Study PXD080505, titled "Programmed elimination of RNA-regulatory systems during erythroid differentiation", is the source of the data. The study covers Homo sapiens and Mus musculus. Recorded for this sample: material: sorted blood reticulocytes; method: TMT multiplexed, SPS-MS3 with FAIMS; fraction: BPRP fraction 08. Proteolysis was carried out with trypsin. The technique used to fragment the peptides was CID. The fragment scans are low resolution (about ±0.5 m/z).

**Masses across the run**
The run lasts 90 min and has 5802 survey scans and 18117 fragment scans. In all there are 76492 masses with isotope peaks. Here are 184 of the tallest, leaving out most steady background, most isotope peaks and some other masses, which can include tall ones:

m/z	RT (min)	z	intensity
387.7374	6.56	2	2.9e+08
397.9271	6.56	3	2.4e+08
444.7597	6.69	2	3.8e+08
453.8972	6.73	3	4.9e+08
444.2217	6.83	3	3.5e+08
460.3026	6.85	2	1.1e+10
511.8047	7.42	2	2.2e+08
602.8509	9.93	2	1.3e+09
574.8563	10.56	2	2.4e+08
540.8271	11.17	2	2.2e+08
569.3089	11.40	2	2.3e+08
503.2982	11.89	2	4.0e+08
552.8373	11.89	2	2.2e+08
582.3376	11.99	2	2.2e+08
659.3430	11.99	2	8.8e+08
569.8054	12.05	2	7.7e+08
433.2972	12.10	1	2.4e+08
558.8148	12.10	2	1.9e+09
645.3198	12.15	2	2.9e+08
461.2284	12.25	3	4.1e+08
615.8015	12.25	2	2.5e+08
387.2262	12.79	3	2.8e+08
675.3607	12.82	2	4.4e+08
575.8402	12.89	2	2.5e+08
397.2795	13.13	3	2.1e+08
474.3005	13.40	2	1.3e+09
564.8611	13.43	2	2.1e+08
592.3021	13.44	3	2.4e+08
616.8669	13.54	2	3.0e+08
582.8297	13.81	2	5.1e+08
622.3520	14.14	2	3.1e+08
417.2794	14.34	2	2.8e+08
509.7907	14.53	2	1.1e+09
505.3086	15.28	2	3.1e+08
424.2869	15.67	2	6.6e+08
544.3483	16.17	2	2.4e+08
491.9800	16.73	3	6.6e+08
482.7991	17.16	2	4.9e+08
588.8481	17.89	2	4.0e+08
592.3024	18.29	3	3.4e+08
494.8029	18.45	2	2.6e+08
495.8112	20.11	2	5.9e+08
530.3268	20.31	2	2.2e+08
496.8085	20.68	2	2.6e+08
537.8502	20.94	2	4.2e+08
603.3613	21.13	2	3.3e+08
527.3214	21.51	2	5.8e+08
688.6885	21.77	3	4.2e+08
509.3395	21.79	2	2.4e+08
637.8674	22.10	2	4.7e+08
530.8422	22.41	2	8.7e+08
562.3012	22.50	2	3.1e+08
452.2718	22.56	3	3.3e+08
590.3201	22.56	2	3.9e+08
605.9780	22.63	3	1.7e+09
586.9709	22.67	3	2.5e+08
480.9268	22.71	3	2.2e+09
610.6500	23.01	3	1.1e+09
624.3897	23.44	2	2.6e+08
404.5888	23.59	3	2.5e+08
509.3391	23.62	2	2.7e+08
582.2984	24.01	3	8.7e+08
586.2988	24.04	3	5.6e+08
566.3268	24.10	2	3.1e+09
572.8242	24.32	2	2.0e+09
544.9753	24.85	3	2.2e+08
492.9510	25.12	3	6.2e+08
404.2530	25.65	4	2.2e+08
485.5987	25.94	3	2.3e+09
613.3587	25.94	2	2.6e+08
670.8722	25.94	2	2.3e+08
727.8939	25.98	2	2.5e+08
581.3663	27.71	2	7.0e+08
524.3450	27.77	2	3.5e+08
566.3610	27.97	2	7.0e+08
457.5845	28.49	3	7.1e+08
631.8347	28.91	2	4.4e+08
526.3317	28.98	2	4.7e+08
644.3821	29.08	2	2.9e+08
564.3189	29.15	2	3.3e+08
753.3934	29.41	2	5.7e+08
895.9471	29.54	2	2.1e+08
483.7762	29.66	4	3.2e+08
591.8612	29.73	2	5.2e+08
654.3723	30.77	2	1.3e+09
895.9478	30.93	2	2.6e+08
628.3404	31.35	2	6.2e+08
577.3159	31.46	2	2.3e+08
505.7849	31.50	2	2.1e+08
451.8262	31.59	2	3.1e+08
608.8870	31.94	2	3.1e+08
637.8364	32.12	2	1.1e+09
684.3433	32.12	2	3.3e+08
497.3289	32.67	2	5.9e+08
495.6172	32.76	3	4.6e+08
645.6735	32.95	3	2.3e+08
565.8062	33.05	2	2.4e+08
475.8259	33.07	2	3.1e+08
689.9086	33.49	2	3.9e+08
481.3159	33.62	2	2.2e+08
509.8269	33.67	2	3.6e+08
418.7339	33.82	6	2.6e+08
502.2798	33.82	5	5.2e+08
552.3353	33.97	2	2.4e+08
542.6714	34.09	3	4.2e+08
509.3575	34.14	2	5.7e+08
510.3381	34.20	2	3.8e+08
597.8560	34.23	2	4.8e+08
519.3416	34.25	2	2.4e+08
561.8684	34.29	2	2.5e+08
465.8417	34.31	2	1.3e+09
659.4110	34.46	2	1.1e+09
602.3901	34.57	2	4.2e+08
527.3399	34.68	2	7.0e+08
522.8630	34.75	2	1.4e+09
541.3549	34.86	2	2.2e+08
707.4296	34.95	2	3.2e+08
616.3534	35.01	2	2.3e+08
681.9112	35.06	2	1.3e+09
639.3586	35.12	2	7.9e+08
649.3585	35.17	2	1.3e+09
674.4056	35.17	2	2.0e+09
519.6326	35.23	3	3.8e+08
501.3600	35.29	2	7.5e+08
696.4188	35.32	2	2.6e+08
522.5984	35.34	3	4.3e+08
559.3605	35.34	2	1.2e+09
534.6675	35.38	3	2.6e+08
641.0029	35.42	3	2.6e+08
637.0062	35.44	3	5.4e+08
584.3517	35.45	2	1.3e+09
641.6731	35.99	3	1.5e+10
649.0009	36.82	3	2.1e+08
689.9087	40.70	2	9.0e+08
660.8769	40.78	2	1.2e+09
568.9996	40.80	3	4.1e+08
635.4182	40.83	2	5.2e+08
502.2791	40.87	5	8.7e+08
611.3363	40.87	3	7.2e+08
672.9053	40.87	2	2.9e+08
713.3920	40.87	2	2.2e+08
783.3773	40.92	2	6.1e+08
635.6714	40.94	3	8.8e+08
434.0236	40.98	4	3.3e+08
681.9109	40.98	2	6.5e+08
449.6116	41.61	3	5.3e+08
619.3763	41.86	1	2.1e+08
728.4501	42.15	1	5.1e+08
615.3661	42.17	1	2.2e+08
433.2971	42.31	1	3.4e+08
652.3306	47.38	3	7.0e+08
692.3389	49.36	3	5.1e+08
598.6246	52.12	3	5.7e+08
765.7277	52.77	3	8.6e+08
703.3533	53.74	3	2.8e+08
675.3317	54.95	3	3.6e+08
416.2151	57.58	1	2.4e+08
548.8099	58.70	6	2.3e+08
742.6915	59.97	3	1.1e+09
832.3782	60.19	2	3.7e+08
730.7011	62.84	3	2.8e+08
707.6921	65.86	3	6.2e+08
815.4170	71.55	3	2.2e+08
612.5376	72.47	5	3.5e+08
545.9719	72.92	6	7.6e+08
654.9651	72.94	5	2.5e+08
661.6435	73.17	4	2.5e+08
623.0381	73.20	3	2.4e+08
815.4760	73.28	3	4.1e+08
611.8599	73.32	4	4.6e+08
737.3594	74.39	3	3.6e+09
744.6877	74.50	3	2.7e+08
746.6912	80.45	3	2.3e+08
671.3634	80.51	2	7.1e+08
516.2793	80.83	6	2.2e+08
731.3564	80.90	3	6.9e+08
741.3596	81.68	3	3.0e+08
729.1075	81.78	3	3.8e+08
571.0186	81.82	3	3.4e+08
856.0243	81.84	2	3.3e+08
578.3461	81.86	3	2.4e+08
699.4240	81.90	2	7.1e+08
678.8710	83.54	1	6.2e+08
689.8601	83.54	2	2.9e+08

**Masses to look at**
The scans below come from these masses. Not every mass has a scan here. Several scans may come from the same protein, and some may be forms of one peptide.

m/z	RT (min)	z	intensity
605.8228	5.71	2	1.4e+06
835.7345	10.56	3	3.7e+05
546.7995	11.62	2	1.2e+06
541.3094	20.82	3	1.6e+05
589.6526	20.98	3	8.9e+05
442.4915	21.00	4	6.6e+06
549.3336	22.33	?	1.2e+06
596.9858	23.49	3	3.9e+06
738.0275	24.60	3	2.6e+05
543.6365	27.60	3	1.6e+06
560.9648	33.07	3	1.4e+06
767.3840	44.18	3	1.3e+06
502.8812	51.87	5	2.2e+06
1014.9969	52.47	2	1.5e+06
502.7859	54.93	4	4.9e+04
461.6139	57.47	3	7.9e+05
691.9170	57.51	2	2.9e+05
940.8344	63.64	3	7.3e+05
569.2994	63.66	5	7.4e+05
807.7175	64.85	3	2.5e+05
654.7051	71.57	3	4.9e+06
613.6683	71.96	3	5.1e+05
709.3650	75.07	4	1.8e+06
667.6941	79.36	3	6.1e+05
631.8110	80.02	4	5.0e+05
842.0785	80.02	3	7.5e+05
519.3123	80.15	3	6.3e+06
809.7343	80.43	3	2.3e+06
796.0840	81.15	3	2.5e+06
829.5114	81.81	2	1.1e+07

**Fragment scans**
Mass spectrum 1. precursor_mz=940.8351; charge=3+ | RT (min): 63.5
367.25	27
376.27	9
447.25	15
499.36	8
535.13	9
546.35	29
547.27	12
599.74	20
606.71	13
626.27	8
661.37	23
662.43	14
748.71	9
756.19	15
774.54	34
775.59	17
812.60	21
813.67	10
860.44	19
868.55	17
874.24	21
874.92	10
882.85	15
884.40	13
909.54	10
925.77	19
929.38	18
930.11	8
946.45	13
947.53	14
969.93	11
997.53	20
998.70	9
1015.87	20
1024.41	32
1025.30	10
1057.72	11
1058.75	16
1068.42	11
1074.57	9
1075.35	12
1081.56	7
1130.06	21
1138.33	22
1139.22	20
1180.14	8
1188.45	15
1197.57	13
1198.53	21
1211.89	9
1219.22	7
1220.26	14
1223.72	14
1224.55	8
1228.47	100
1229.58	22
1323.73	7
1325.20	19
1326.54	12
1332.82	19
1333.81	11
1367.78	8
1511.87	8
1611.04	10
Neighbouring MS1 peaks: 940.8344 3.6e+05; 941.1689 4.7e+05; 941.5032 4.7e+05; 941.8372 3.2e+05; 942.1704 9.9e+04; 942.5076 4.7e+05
Best match: [TMT6plex]-HPC[Carbamidomethyl]FIIAEIGQNHQGDIDVAK[TMT6plex] 0.50; [TMT6plex]-HPC[Carbamidomethyl]FIIAEIGQNHQGDLDVAK[TMT6plex] 0.50
Protein: N-acetylneuraminate-9-phosphate synthase (Nans, Q99J77)
Fragment annotation (best match): b1 367.25; y1 376.27; y2 447.25; b6++ 499.36; y3 546.35; y3 isotope 547.27; y4 661.37; b11++ 748.71; y12++ 756.19; y5 774.54; y5 isotope 775.59; y13++ 812.60; b13++ 874.24; b5 884.40; y7 946.45; b6 997.53; b6 isotope 998.70; b16++ 1024.41; y8 1074.57; b18++ 1138.33; b8 1197.57; b10 1367.78

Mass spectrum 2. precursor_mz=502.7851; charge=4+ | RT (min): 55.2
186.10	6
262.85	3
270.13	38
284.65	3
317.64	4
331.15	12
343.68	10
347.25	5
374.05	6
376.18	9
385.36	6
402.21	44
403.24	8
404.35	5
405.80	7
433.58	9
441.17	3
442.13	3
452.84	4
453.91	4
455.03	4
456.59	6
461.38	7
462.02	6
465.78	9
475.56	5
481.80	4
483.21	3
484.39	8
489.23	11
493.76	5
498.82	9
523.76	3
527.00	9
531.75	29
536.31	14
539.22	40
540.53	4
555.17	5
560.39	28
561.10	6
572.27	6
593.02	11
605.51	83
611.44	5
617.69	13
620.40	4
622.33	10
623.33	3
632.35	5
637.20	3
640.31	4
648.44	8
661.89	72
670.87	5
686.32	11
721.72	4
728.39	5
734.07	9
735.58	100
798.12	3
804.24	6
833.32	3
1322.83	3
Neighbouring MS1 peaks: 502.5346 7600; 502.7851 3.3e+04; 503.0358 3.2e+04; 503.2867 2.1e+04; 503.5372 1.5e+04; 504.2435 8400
Best match: [TMT6plex]-NK[TMT6plex]TEMFLFHAVGR 0.99
Protein: Zinc finger CCCH-type antiviral protein 1 (Zc3hav1, Q3UPF5)
Fragment annotation: y5++ 270.13; y3 331.15; y6++ 343.68; y4 402.21; y4 isotope 403.24; b5++ 531.75; b9+++ 536.31; y5 539.22; b11+++ 593.02; b6++ 605.51; b7++ 661.89; y6 686.32; b8++ 735.58; b7 1322.83

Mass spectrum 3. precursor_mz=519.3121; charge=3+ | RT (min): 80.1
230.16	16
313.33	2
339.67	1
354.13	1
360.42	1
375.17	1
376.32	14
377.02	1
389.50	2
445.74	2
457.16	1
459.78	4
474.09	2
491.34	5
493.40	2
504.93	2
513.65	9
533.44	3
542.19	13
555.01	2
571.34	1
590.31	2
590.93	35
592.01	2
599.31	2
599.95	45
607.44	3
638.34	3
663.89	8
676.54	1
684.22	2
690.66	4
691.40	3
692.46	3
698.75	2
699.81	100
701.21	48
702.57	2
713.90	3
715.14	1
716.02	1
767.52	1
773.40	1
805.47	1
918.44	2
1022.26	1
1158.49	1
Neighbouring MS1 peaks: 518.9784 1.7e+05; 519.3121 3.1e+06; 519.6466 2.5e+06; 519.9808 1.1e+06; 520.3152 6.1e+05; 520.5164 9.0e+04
Best match: no peptide assigned

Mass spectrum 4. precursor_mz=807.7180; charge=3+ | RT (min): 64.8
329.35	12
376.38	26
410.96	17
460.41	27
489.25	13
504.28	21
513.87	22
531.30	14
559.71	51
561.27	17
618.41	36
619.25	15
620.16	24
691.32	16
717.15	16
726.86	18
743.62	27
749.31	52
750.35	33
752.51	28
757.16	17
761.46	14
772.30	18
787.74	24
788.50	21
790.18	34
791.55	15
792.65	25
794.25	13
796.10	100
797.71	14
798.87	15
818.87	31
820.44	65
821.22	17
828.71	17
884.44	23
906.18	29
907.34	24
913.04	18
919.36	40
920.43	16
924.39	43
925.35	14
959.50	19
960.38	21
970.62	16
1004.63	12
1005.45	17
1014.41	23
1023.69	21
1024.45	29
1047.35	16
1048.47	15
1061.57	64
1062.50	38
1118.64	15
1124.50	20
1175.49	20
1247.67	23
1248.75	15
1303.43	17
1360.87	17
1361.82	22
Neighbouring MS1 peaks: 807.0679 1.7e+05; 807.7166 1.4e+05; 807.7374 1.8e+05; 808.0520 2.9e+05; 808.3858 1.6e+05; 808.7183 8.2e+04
Best match: [TMT6plex]-VC[Carbamidomethyl]MAEVQAEIHQYEEAER 0.99
Protein: Antiviral innate immune response effector IFIT1 (Ifit1, Q64282)
Fragment annotation: b1 329.35; b2 489.25; y4 504.28; y8++ 531.30; b3 620.16; b4 691.32; b11++ 749.31; y6 796.10; b5 820.44; b6 919.36; b6 isotope 920.43; y7 924.39; y7 isotope 925.35; b14++ 959.50; b15++ 1024.45; b7 or y17++ 1047.35; y8 1061.57; y8 isotope 1062.50; b8 1118.64; b17++ 1124.50; b9 1247.67; b9 isotope 1248.75; y10 1303.43

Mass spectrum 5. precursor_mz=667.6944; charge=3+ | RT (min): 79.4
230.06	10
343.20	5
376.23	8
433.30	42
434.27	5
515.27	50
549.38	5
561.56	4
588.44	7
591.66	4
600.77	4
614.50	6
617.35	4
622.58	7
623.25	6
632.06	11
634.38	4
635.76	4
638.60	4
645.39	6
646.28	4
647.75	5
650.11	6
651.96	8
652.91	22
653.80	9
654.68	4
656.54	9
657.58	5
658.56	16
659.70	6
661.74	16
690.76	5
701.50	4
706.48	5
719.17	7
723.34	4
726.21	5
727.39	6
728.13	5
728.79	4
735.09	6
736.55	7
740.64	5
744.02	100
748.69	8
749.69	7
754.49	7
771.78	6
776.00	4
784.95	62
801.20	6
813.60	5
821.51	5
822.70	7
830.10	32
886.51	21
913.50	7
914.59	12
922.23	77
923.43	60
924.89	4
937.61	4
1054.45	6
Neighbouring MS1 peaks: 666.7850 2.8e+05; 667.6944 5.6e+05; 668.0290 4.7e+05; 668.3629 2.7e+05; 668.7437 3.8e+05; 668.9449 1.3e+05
Best match: [TMT6plex]-IGDFGLATALENDGK[TMT6plex] plus a sodium ion in place of a proton (+21.982 Da), site not determined 0.90
Protein: Interferon-induced, double-stranded RNA-activated protein kinase (Eif2ak2, Q03963)
Fragment annotation: b1 343.20; y1 376.23; y2 433.30; y2 isotope 434.27; b3 515.27; y12++ 744.02; b13++ 784.95; y14++ 830.10

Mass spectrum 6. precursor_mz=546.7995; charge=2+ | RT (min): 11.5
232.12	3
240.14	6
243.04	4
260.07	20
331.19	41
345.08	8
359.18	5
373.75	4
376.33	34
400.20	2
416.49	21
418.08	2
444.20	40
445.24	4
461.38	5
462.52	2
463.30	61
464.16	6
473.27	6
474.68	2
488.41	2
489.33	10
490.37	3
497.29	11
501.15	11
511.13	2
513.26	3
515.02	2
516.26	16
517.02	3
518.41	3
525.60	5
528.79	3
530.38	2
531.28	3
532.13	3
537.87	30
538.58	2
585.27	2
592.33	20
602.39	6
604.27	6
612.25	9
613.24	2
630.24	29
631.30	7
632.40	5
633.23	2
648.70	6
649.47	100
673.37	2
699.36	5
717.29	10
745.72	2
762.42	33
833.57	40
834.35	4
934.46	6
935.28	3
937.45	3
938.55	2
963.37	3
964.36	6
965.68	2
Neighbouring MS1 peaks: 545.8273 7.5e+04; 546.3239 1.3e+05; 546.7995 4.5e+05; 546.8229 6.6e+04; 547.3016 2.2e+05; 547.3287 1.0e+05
Best match: VC[Carbamidomethyl]ALGESK[TMT6plex] 0.99
Protein: WD repeat-containing protein 1 (Wdr1, O88342)
Fragment annotation: a2 232.12; b2 260.07; b3 331.19; y1 376.33; b4 444.20; y2 463.30; y2 isotope 464.16; a5 473.27; y7++ 497.29; b5 501.15; precursor-H2O++ 537.87; y3 592.33; b6-H2O 612.25; b6 630.24; y4 649.47; b7-H2O 699.36; b7 717.29; y5 762.42; y6 833.57

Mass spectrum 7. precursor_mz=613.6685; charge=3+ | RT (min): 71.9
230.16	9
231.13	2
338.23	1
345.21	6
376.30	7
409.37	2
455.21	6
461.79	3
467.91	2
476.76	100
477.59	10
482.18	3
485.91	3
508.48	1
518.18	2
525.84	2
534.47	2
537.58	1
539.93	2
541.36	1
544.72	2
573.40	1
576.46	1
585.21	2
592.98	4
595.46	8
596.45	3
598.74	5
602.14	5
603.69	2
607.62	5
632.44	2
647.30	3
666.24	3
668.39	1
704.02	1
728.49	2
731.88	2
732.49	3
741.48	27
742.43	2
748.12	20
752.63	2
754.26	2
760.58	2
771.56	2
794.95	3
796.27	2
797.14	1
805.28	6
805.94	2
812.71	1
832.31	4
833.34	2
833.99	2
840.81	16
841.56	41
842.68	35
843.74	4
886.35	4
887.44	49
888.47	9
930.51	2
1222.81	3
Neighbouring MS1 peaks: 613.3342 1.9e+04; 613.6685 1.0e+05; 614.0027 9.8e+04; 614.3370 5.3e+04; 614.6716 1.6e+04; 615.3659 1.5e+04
Best match: [TMT6plex]-DYYTDLSILQK[TMT6plex] + a sodium ion in place of a proton (+21.982 Da) (site open) 0.40
Protein: Apoptotic protease-activating factor 1 (Apaf1, O88879), if the peptide is right
Fragment annotation: b1 345.21; y1 376.30; y5++ 409.37; b5++ 455.21; y7++ 534.47; y9++ 666.24; b10++ 732.49; y10++ 748.12; b4-H2O 754.26; y6 930.51

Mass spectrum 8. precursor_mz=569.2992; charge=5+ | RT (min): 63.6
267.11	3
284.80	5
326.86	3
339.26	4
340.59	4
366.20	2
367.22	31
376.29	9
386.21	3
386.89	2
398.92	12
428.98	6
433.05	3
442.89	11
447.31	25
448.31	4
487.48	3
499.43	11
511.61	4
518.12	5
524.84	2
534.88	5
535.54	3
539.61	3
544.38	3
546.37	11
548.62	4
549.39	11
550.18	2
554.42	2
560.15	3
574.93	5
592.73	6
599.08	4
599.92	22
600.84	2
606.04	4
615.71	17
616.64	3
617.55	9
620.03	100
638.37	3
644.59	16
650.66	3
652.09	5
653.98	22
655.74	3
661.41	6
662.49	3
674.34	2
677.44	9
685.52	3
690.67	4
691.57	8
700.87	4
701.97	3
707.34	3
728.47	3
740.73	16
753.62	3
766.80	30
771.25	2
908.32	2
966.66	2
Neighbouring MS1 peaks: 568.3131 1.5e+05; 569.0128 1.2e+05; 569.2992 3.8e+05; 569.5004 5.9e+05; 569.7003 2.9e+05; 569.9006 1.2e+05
Best match: unassigned

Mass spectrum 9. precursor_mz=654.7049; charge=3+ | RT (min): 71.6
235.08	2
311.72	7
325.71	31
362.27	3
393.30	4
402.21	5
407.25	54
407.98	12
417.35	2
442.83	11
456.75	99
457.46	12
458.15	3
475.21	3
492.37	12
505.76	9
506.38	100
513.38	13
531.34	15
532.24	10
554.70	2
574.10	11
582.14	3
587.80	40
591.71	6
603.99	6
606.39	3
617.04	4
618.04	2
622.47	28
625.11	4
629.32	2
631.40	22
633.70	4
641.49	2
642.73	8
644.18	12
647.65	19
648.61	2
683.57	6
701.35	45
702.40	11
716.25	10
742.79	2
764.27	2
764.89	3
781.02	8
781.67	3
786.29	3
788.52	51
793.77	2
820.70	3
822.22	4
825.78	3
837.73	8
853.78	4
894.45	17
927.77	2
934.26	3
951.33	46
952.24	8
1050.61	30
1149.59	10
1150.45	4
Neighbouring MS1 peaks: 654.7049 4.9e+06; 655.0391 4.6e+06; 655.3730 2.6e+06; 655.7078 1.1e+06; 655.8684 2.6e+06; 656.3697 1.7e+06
Best match: [TMT6plex]-LGLHYVVYSGLENIR 0.99
Protein: NmrA-like family domain-containing protein 1 (Nmral1, Q8K2T1)
Fragment annotation: b4++ 325.71; y3 402.21; b5++ 407.25; b6++ 456.75; b7++ 506.38; b3 513.38; y4 531.34; b8++ 587.80; b9-H2O++ or a4 622.47; b9++ 631.40; y5 644.18; y6 701.35; y6 isotope 702.40; b11++ or y12-H2O++ 716.25; b12++ 781.02; y7 788.52; b14++ or b6-H2O 894.45; y8 951.33; y8 isotope 952.24; y9 1050.61; y10 1149.59; y10 isotope 1150.45

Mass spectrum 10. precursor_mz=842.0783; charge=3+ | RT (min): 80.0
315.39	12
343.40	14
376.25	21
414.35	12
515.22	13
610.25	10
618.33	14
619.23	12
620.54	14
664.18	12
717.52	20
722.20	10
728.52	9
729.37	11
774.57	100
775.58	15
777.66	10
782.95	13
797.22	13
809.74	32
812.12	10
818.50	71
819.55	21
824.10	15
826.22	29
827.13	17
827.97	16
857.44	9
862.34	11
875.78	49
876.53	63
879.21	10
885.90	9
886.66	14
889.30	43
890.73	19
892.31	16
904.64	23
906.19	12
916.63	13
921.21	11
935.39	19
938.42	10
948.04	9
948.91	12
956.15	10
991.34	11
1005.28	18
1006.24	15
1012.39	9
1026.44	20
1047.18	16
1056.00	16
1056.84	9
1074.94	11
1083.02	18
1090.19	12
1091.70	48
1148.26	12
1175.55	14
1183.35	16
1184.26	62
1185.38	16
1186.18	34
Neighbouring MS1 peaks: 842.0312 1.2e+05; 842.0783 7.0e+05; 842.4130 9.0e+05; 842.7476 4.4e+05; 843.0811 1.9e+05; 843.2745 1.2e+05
Best match: [TMT6plex]-LATGSDDNC[Carbamidomethyl]AAFFEGPPFK[TMT6plex] + a sodium ion in place of a proton (+21.982 Da) (site open) 0.90
Protein: WD repeat-containing protein 1 (Wdr1, O88342)
Fragment annotation: a1 315.39; b1 343.40; y1 376.25; b2 414.35; b3 515.22; y3 620.54; y4 717.52; y5 774.57; y5 isotope 775.58; y12++ 818.50; y13++ or b14++ 875.78; b7 889.30; b15++ 904.64; y17++ 1056.00; b18++ 1074.94; y18++ 1091.70

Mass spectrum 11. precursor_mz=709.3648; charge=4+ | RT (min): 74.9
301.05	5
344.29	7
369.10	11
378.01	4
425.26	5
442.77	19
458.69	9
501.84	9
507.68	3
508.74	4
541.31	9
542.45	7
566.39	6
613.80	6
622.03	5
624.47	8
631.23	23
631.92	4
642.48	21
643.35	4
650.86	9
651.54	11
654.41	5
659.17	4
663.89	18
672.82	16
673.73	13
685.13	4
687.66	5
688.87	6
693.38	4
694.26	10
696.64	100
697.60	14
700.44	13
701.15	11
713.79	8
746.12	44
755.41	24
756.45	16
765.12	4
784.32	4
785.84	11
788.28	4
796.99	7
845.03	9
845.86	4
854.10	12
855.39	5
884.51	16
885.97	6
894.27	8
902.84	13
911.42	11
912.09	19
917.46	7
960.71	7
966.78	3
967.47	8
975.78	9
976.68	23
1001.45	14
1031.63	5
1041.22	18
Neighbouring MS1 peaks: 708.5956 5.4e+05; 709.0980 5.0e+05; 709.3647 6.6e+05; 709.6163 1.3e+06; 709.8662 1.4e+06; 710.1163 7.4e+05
Best match: [TMT6plex]-VLVTIEEDDTVMEESVESHSK[TMT6plex] 0.99
Protein: N-acetylneuraminate-9-phosphate synthase (Nans, Q99J77)
Fragment annotation: y7++ 501.84; b3 541.31; b4-H2O 624.47; b4 642.48; b4 isotope 643.35; b10-H2O++ 663.89; b10++ 672.82; y16+++ 694.26; y10++ 696.64; y11++ 746.12; b5 755.41; y13-H2O++ 845.03; y13++ 854.10; b6 884.51; y14++ 911.42; b15++ 960.71; y15++ 975.78

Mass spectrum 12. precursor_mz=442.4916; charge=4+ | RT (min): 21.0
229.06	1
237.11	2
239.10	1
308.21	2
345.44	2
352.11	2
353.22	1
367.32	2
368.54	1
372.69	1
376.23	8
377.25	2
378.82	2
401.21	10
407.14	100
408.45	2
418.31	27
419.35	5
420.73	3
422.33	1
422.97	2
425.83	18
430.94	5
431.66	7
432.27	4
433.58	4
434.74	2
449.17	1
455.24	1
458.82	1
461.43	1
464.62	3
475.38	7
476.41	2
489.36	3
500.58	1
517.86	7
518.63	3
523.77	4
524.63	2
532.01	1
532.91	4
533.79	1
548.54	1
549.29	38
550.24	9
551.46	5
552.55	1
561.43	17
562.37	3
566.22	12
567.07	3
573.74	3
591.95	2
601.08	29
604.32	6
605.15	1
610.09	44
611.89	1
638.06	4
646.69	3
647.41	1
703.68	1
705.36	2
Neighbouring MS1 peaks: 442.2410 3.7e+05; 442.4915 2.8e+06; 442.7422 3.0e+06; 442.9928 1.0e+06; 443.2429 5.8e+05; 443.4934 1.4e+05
Best match: [TMT6plex]-MGMPSGHHVEVK[TMT6plex] 0.99
Protein: Zinc finger CCCH-type antiviral protein 1 (Zc3hav1, Q3UPF5)
Fragment annotation: y1 376.23; y1 isotope 377.25; y9+++ 407.14; b2 418.31; b2 isotope 419.35; b10-H2O+++ 425.83; y2 475.38; y2 isotope 476.41; y6++ 489.36; y7++ 517.86; b8++ 532.91; b3 549.29; b3 isotope 550.24; y8++ 561.43; y9-H2O++ 601.08; y3 604.32; y3 isotope 605.15; y9++ 610.09

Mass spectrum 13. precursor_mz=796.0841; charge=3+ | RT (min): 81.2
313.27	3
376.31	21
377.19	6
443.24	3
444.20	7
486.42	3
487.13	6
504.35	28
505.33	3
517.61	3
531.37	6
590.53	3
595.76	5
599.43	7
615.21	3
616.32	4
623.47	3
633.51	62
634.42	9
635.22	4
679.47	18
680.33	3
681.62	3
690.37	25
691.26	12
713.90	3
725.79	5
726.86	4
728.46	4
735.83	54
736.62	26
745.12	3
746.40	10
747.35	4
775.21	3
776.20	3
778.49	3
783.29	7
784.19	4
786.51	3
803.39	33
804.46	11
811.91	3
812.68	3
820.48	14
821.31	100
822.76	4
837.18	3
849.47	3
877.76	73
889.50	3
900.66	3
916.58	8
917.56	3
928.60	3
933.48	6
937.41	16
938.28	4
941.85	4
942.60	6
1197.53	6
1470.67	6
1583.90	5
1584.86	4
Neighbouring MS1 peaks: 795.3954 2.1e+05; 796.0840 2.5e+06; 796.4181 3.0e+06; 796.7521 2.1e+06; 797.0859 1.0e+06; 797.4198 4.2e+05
Best match: [TMT6plex]-DVSGFSDPYC[Carbamidomethyl]LLGIEQK[TMT6plex] 0.99
Protein: Protein unc-13 homolog D (Unc13d, B2RUP2)
Fragment annotation: y1 376.31; y1 isotope 377.19; b2 444.20; y2 504.35; y2 isotope 505.33; b3 531.37; b9++ 599.43; y3-NH3 616.32; y3 633.51; y3 isotope 634.42; b10++ 679.47; y4-H2O 728.46; b11++ 735.83; y4 746.40; y4 isotope 747.35; y5-NH3 786.51; y5 803.39; y5 isotope 804.46; b13-H2O++ 811.91; b13++ 821.31; b14++ 877.76; y6 916.58; y6 isotope 917.56; y14++ 928.60; b7 937.41; b7 isotope 938.28; b9 1197.53; b11 1470.67; b12 1583.90; b12 isotope 1584.86

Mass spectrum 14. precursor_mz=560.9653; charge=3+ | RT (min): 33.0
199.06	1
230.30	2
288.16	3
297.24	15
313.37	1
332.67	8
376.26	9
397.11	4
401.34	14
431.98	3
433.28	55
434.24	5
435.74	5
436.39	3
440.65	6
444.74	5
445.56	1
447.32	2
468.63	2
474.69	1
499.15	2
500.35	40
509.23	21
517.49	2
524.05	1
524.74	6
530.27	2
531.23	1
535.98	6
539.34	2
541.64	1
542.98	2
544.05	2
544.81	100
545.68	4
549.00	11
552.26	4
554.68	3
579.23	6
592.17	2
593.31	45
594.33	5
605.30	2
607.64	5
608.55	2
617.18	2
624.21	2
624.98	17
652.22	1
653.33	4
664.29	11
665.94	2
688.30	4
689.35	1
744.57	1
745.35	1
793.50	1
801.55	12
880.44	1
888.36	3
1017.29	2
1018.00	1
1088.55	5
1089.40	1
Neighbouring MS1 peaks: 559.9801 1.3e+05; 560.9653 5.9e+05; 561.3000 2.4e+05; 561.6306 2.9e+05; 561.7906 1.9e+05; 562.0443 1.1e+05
Best match: [TMT6plex]-C[Carbamidomethyl]INALSEAC[Carbamidomethyl]GK[TMT6plex] 0.99
Protein: Serine/threonine-protein phosphatase 2A 65 kDa regulatory subunit A beta isoform (Ppp2r1b, Q7TNP2)
Fragment annotation: y3++ 297.24; y4++ 332.67; y1 376.26; y5++ 397.11; b5++ 401.34; y2 433.28; y2 isotope 434.24; b6-H2O++ 435.74; y6++ 440.65; b6++ 444.74; b7-H2O++ 500.35; b7++ 509.23; b8++ 544.81; y3 593.31; y3 isotope 594.33; b3 617.18; b9++ 624.98; b10++ 653.33; y4 664.29; b4 688.30; b4 isotope 689.35; b5 801.55; y6 880.44; b6 888.36; b8 1088.55; b8 isotope 1089.40

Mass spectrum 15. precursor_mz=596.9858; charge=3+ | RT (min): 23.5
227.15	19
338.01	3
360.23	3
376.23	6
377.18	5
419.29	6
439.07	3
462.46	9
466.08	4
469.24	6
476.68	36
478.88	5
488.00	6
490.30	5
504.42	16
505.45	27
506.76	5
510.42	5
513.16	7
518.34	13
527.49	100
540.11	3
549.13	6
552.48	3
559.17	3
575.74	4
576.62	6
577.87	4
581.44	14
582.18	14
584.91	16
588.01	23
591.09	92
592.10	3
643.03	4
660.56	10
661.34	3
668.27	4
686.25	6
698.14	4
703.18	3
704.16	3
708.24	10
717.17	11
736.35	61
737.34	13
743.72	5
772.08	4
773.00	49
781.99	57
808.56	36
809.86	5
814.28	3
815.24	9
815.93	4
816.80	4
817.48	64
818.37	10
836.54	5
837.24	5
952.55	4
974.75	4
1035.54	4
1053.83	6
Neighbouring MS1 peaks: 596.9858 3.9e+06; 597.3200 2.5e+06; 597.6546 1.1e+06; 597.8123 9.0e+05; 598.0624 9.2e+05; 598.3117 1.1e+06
Best match: [TMT6plex]-QISQEHTPVALEAH 0.99
Protein: Serine/threonine-protein phosphatase 2A 65 kDa regulatory subunit A beta isoform (Ppp2r1b, Q7TNP2)
Fragment annotation: y2 227.15; y8++ 419.29; y4 469.24; b6++ 476.68; b7-H2O++ 518.34; b7++ 527.49; y10++ 552.48; b8++ 575.74; precursor-H2O+++ 591.09; b4 686.25; b11-H2O++ or y13-NH3++ 708.24; b11++ 717.17; y7 736.35; y7 isotope 737.34; b12-H2O++ 773.00; b12++ 781.99; b13-H2O++ 808.56; b5 815.24; b13++ 817.48; b6 952.55; b7-H2O 1035.54

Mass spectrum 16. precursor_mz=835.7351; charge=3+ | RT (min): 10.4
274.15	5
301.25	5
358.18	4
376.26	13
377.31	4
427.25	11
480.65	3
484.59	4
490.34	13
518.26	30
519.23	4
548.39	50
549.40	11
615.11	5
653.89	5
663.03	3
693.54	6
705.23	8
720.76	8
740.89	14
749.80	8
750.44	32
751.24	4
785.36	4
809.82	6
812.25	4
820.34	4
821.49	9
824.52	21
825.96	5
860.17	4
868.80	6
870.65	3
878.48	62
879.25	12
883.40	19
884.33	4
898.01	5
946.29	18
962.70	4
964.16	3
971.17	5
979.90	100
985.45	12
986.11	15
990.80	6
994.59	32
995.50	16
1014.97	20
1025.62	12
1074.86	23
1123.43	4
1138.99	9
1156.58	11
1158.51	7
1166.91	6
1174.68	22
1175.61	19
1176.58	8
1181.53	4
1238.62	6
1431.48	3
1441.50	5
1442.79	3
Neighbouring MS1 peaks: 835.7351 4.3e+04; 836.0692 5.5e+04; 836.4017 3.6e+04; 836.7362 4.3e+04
Best match: [TMT6plex]-AGC[Carbamidomethyl]PPGNPTAGRN[Deamidated]C[Carbamidomethyl]DSDATK[TMT6plex] 0.95
Protein: Tryptophan--tRNA ligase, cytoplasmic (Wars1, P32921)
Fragment annotation: b1 301.25; y1 376.26; y1 isotope 377.31; a3 490.34; b3 518.26; b3 isotope 519.23; y3 548.39; y3 isotope 549.40; b13++ 740.89; y5 750.44; b15++ 878.48; b7 883.40; b7 isotope 884.33; y16++ 946.29; b17++ 979.90; y17-H2O++ 985.45; y17++ 994.59; b18++ 1014.97; y7 1025.62; y18++ 1074.86; y8-NH3 1123.43

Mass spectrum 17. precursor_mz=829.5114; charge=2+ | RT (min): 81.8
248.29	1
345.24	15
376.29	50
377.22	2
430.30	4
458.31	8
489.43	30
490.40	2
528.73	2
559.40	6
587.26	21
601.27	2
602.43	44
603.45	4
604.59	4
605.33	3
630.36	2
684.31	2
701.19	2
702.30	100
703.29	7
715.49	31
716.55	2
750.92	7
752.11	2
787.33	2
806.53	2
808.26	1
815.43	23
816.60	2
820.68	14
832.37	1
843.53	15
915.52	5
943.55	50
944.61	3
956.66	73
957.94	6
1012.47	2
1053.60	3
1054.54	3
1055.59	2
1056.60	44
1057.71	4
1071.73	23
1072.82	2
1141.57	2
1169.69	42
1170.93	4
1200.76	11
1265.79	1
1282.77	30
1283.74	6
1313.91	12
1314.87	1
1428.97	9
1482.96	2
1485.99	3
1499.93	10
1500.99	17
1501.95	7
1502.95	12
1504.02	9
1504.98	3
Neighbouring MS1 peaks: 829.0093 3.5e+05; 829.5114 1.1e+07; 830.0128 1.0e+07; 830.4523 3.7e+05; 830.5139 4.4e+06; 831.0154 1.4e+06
Best match: [TMT6plex]-DLEDLQILIK[TMT6plex] 0.99
Protein: Aconitate hydratase, mitochondrial (Aco2, Q99KI0)
Fragment annotation: b1 345.24; y1 376.29; y1 isotope 377.22; a2 430.30; b2 458.31; y2 489.43; y2 isotope 490.40; a3 559.40; b3 587.26; y3 602.43; y3 isotope 603.45; b4 702.30; b4 isotope 703.29; y4 715.49; y4 isotope 716.55; b5 815.43; b5 isotope 816.60; precursor-H2O++ 820.68; y5 843.53; a6 915.52; b6 943.55; b6 isotope 944.61; y6 956.66; y7-H2O 1053.60; b7 1056.60; b7 isotope 1057.71; y7 1071.73; y7 isotope 1072.82; b8 1169.69; y8 1200.76; b9-NH3 1265.79; b9 1282.77; b9 isotope 1283.74; y9 1313.91; y9 isotope 1314.87

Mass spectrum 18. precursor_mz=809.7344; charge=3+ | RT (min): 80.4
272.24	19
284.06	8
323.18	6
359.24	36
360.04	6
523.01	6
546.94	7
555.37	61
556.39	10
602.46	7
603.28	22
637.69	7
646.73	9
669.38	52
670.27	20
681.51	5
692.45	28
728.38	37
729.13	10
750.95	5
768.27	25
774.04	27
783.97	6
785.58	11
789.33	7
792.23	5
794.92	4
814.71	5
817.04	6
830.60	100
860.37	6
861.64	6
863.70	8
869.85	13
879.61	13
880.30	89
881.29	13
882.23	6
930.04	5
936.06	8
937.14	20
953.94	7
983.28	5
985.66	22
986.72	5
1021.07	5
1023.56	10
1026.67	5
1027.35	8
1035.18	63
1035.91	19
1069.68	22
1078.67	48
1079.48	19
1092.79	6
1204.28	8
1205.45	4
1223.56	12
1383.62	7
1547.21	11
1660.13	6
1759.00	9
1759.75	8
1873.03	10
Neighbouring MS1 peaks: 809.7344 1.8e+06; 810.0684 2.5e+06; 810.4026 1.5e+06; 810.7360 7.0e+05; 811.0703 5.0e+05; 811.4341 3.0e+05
Best match: [TMT6plex]-MSDPAEYSLC[Carbamidomethyl]YIVNPVSPR 0.99
Protein: Zinc finger CCCH-type antiviral protein 1 (Zc3hav1, Q3UPF5)
Fragment annotation: y2 272.24; y3 359.24; y3 isotope 360.04; y9++ 523.01; y5 555.37; y5 isotope 556.39; y10++ or b9-H2O++ 603.28; y6 669.38; y6 isotope 670.27; b10++ 692.45; y7 768.27; b11++ 774.04; b12++ 830.60; b6 860.37; b13++ 880.30; b14++ 937.14; b15++ 985.66; b7 1023.56; b16++ 1035.18; b17-H2O++ 1069.68; b17++ 1078.67; b9 1223.56; b10 1383.62; b13 1759.00; b14 1873.03

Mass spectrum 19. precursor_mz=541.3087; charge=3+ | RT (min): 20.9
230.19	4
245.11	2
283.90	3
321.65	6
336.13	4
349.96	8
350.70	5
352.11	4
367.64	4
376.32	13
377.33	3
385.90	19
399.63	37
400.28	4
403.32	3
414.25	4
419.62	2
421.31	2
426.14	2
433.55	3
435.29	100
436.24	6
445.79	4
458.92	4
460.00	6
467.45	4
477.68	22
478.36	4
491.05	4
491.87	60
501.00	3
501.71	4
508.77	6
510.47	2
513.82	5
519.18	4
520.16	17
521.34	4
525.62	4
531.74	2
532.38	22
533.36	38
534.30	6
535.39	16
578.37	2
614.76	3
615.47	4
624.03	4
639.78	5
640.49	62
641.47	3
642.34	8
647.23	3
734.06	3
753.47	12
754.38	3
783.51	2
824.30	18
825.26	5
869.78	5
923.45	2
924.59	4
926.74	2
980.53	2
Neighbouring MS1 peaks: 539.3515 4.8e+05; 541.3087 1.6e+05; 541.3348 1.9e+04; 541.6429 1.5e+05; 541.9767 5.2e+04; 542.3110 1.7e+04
Best match: [TMT6plex]-QM[Oxidation]HGVAITYK[TMT6plex] 0.90
Protein: Interferon-induced, double-stranded RNA-activated protein kinase (Eif2ak2, Q03963)
Fragment annotation: y1 376.32; b5++ 399.63; b6++ 435.29; b7++ 491.87; b8-H2O++ 533.36; precursor-H2O+++ 535.39; y3 640.49; y3 isotope 641.47; b3 642.34; y4 753.47; y4 isotope 754.38; y5 824.30; y5 isotope 825.26; y7 980.53

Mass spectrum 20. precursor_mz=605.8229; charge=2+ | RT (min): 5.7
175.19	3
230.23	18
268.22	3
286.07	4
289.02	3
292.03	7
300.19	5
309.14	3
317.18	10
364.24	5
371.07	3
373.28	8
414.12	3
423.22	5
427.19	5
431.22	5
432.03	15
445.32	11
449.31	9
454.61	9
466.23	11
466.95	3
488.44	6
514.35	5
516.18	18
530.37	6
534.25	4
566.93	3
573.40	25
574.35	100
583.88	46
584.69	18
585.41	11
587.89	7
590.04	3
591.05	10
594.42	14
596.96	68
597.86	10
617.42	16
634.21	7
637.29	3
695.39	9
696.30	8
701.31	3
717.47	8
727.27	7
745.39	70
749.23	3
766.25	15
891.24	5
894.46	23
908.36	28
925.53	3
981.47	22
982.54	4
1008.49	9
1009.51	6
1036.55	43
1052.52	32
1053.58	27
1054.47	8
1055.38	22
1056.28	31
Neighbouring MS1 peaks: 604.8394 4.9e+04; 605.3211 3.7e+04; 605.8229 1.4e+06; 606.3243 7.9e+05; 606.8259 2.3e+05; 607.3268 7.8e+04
Best match: [TMT6plex]-SQATQYQR 0.99
Protein: Apoptotic protease-activating factor 1 (Apaf1, O88879)
Fragment annotation: y1 175.19; y2-NH3 286.07; b1 317.18; b2-H2O 427.19; b2 445.32; y3-NH3 449.31; y3 466.23; a3 488.44; b3 516.18; y4 594.42; precursor-H2O++ 596.96; b4 617.42; y5 695.39; a5 717.47; b5-H2O 727.27; b5 745.39; y6 766.25; y7 894.46; b6 908.36; a7 1008.49; b7 1036.55

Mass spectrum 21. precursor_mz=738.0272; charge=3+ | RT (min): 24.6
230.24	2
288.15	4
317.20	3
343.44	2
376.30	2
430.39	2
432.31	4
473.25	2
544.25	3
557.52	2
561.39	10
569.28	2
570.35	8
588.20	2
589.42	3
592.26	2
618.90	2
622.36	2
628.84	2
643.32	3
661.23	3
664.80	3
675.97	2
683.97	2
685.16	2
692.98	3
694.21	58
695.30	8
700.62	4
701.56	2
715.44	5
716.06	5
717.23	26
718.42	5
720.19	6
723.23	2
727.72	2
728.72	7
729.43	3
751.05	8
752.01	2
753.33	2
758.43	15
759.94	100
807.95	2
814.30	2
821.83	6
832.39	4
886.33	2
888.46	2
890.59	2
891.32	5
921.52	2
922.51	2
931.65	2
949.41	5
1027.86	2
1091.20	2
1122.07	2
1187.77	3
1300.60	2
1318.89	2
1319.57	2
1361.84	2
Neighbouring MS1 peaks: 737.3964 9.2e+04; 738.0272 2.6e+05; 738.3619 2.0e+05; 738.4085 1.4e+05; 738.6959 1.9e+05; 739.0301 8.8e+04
Best match: unassigned

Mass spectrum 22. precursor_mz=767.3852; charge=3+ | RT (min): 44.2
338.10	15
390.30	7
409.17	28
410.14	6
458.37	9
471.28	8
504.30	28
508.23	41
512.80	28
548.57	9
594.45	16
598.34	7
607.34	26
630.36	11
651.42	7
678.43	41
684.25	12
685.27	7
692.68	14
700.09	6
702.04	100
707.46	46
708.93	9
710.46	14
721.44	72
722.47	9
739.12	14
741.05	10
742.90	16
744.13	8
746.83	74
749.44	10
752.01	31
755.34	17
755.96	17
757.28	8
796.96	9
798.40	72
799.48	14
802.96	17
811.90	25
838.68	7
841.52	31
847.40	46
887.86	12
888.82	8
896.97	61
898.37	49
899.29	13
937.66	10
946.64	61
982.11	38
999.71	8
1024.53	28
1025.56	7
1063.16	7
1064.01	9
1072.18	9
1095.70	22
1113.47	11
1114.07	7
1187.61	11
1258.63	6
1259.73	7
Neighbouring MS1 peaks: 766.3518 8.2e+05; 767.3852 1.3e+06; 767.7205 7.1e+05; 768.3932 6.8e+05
Best match: [TMT6plex]-VEPENPEYNTGYAVVAYR 0.99
Protein: Antiviral innate immune response effector IFIT1 (Ifit1, Q64282)
Fragment annotation: y2 338.10; y3 409.17; y3 isotope 410.14; b2 458.37; y4 508.23; b8++ 594.45; y5 607.34; b9++ 651.42; y6 678.43; b4 684.25; b4 isotope 685.27; b10++ 702.04; b11-H2O++ 721.44; y13-H2O++ 742.90; y13++ 752.01; b5 798.40; b5 isotope 799.48; b12-H2O++ 802.96; b12++ 811.90; y7 841.52; b13++ 847.40; b14++ 896.97; y8 898.37; y8 isotope 899.29; b15-H2O++ 937.66; b15++ 946.64; b16++ 982.11; b7 1024.53; b7 isotope 1025.56; b17++ 1064.01; y10 1113.47; b8 1187.61; y11-H2O 1258.63

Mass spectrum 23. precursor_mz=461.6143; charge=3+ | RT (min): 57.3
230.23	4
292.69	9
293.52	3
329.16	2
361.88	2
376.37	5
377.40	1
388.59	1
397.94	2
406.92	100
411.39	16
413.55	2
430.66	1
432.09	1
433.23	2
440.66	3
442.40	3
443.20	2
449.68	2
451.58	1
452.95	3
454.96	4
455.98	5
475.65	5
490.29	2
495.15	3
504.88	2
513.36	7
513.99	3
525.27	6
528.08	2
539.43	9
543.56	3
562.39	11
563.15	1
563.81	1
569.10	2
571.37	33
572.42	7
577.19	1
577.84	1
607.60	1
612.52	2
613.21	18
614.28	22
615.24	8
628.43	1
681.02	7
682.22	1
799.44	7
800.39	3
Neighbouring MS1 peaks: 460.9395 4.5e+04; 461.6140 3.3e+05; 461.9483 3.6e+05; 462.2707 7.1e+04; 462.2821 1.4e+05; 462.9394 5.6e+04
Best match: [TMT6plex]-VLELDSVK[TMT6plex] plus a sodium ion in place of a proton (+21.982 Da), site not determined 0.90
Protein: Serine/threonine-protein phosphatase 2A 65 kDa regulatory subunit A beta isoform (Ppp2r1b, Q7TNP2)
Fragment annotation: y1 376.37; y1 isotope 377.40; y5++ 406.92; b5++ 411.39; b2 442.40; b6++ 454.96; y7++ 528.08; y3 562.39; b3 571.37; b3 isotope 572.42

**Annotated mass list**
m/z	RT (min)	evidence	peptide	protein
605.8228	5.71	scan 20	[TMT6plex]-SQATQYQR	Apaf1
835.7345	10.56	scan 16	[TMT6plex]-AGC[Carbamidomethyl]PPGNPTAGRN[Deamidated]C[Carbamidomethyl]DSDATK[TMT6plex]	Wars1
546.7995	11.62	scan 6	VC[Carbamidomethyl]ALGESK[TMT6plex]	Wdr1
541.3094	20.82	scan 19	[TMT6plex]-QM[Oxidation]HGVAITYK[TMT6plex]	Eif2ak2
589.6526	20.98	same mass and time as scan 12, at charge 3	[TMT6plex]-MGMPSGHHVEVK[TMT6plex]	Zc3hav1
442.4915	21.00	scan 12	[TMT6plex]-MGMPSGHHVEVK[TMT6plex]	Zc3hav1
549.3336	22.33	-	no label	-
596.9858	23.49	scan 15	[TMT6plex]-QISQEHTPVALEAH	Ppp2r1b
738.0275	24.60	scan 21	no label	-
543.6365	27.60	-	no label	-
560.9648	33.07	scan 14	[TMT6plex]-C[Carbamidomethyl]INALSEAC[Carbamidomethyl]GK[TMT6plex]	Ppp2r1b
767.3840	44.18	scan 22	[TMT6plex]-VEPENPEYNTGYAVVAYR	Ifit1
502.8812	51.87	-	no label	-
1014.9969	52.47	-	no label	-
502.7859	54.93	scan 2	[TMT6plex]-NK[TMT6plex]TEMFLFHAVGR	Zc3hav1
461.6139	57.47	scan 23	[TMT6plex]-VLELDSVK[TMT6plex] and a sodium ion in place of a proton (+21.982 Da), position not fixed by the fragments	Ppp2r1b
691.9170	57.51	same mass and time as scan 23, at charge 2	[TMT6plex]-VLELDSVK[TMT6plex], carrying a sodium ion in place of a proton (+21.982 Da) at an undetermined site	Ppp2r1b
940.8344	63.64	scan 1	[TMT6plex]-HPC[Carbamidomethyl]FIIAEIGQNHQGDIDVAK[TMT6plex] (I or L uncertain)	Nans
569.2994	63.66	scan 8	no label	-
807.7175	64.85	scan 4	[TMT6plex]-VC[Carbamidomethyl]MAEVQAEIHQYEEAER	Ifit1
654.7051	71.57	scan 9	[TMT6plex]-LGLHYVVYSGLENIR	Nmral1
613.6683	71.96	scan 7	[TMT6plex]-DYYTDLSILQK[TMT6plex] + a sodium ion in place of a proton (+21.982 Da) (site open) (only a guess)	Apaf1, if the peptide is right
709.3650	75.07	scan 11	[TMT6plex]-VLVTIEEDDTVMEESVESHSK[TMT6plex]	Nans
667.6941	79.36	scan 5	[TMT6plex]-IGDFGLATALENDGK[TMT6plex] with a sodium ion in place of a proton (+21.982 Da) (unlocalised)	Eif2ak2
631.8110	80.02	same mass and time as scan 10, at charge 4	[TMT6plex]-LATGSDDNC[Carbamidomethyl]AAFFEGPPFK[TMT6plex], carrying a sodium ion in place of a proton (+21.982 Da) at an undetermined site	Wdr1
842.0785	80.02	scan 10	[TMT6plex]-LATGSDDNC[Carbamidomethyl]AAFFEGPPFK[TMT6plex] + a sodium ion in place of a proton (+21.982 Da) (site open)	Wdr1
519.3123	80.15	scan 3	no label	-
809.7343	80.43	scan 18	[TMT6plex]-MSDPAEYSLC[Carbamidomethyl]YIVNPVSPR	Zc3hav1
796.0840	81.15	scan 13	[TMT6plex]-DVSGFSDPYC[Carbamidomethyl]LLGIEQK[TMT6plex]	Unc13d
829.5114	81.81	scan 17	[TMT6plex]-DLEDLQILIK[TMT6plex]	Aco2

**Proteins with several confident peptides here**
- Scans 1 and 11: 2 peptides of N-acetylneuraminate-9-phosphate synthase (Nans, Q99J77). These scans cover residues 17-37 and 335-355 of its 359 residues.
- Scans 2, 12 and 18: 3 peptides of Zinc finger CCCH-type antiviral protein 1 (Zc3hav1, Q3UPF5). These scans cover residues 369-380, 576-594 and 870-882 of its 946 residues.
- Scans 4 and 22: 2 peptides of Antiviral innate immune response effector IFIT1 (Ifit1, Q64282). These scans cover residues 167-184 and 333-350 of its 463 residues.
- Scans 5 and 19: 2 peptides of Interferon-induced, double-stranded RNA-activated protein kinase (Eif2ak2, Q03963). These scans cover residues 18-27 and 392-406 of its 515 residues.
- Scans 6 and 10: 2 peptides of WD repeat-containing protein 1 (Wdr1, O88342). These scans cover residues 162-180 and 224-231 of its 606 residues.
- Scans 14, 15 and 23: 3 peptides of Serine/threonine-protein phosphatase 2A 65 kDa regulatory subunit A beta isoform (Ppp2r1b, Q7TNP2). These scans cover residues 126-139, 207-214 and 516-526 of its 601 residues.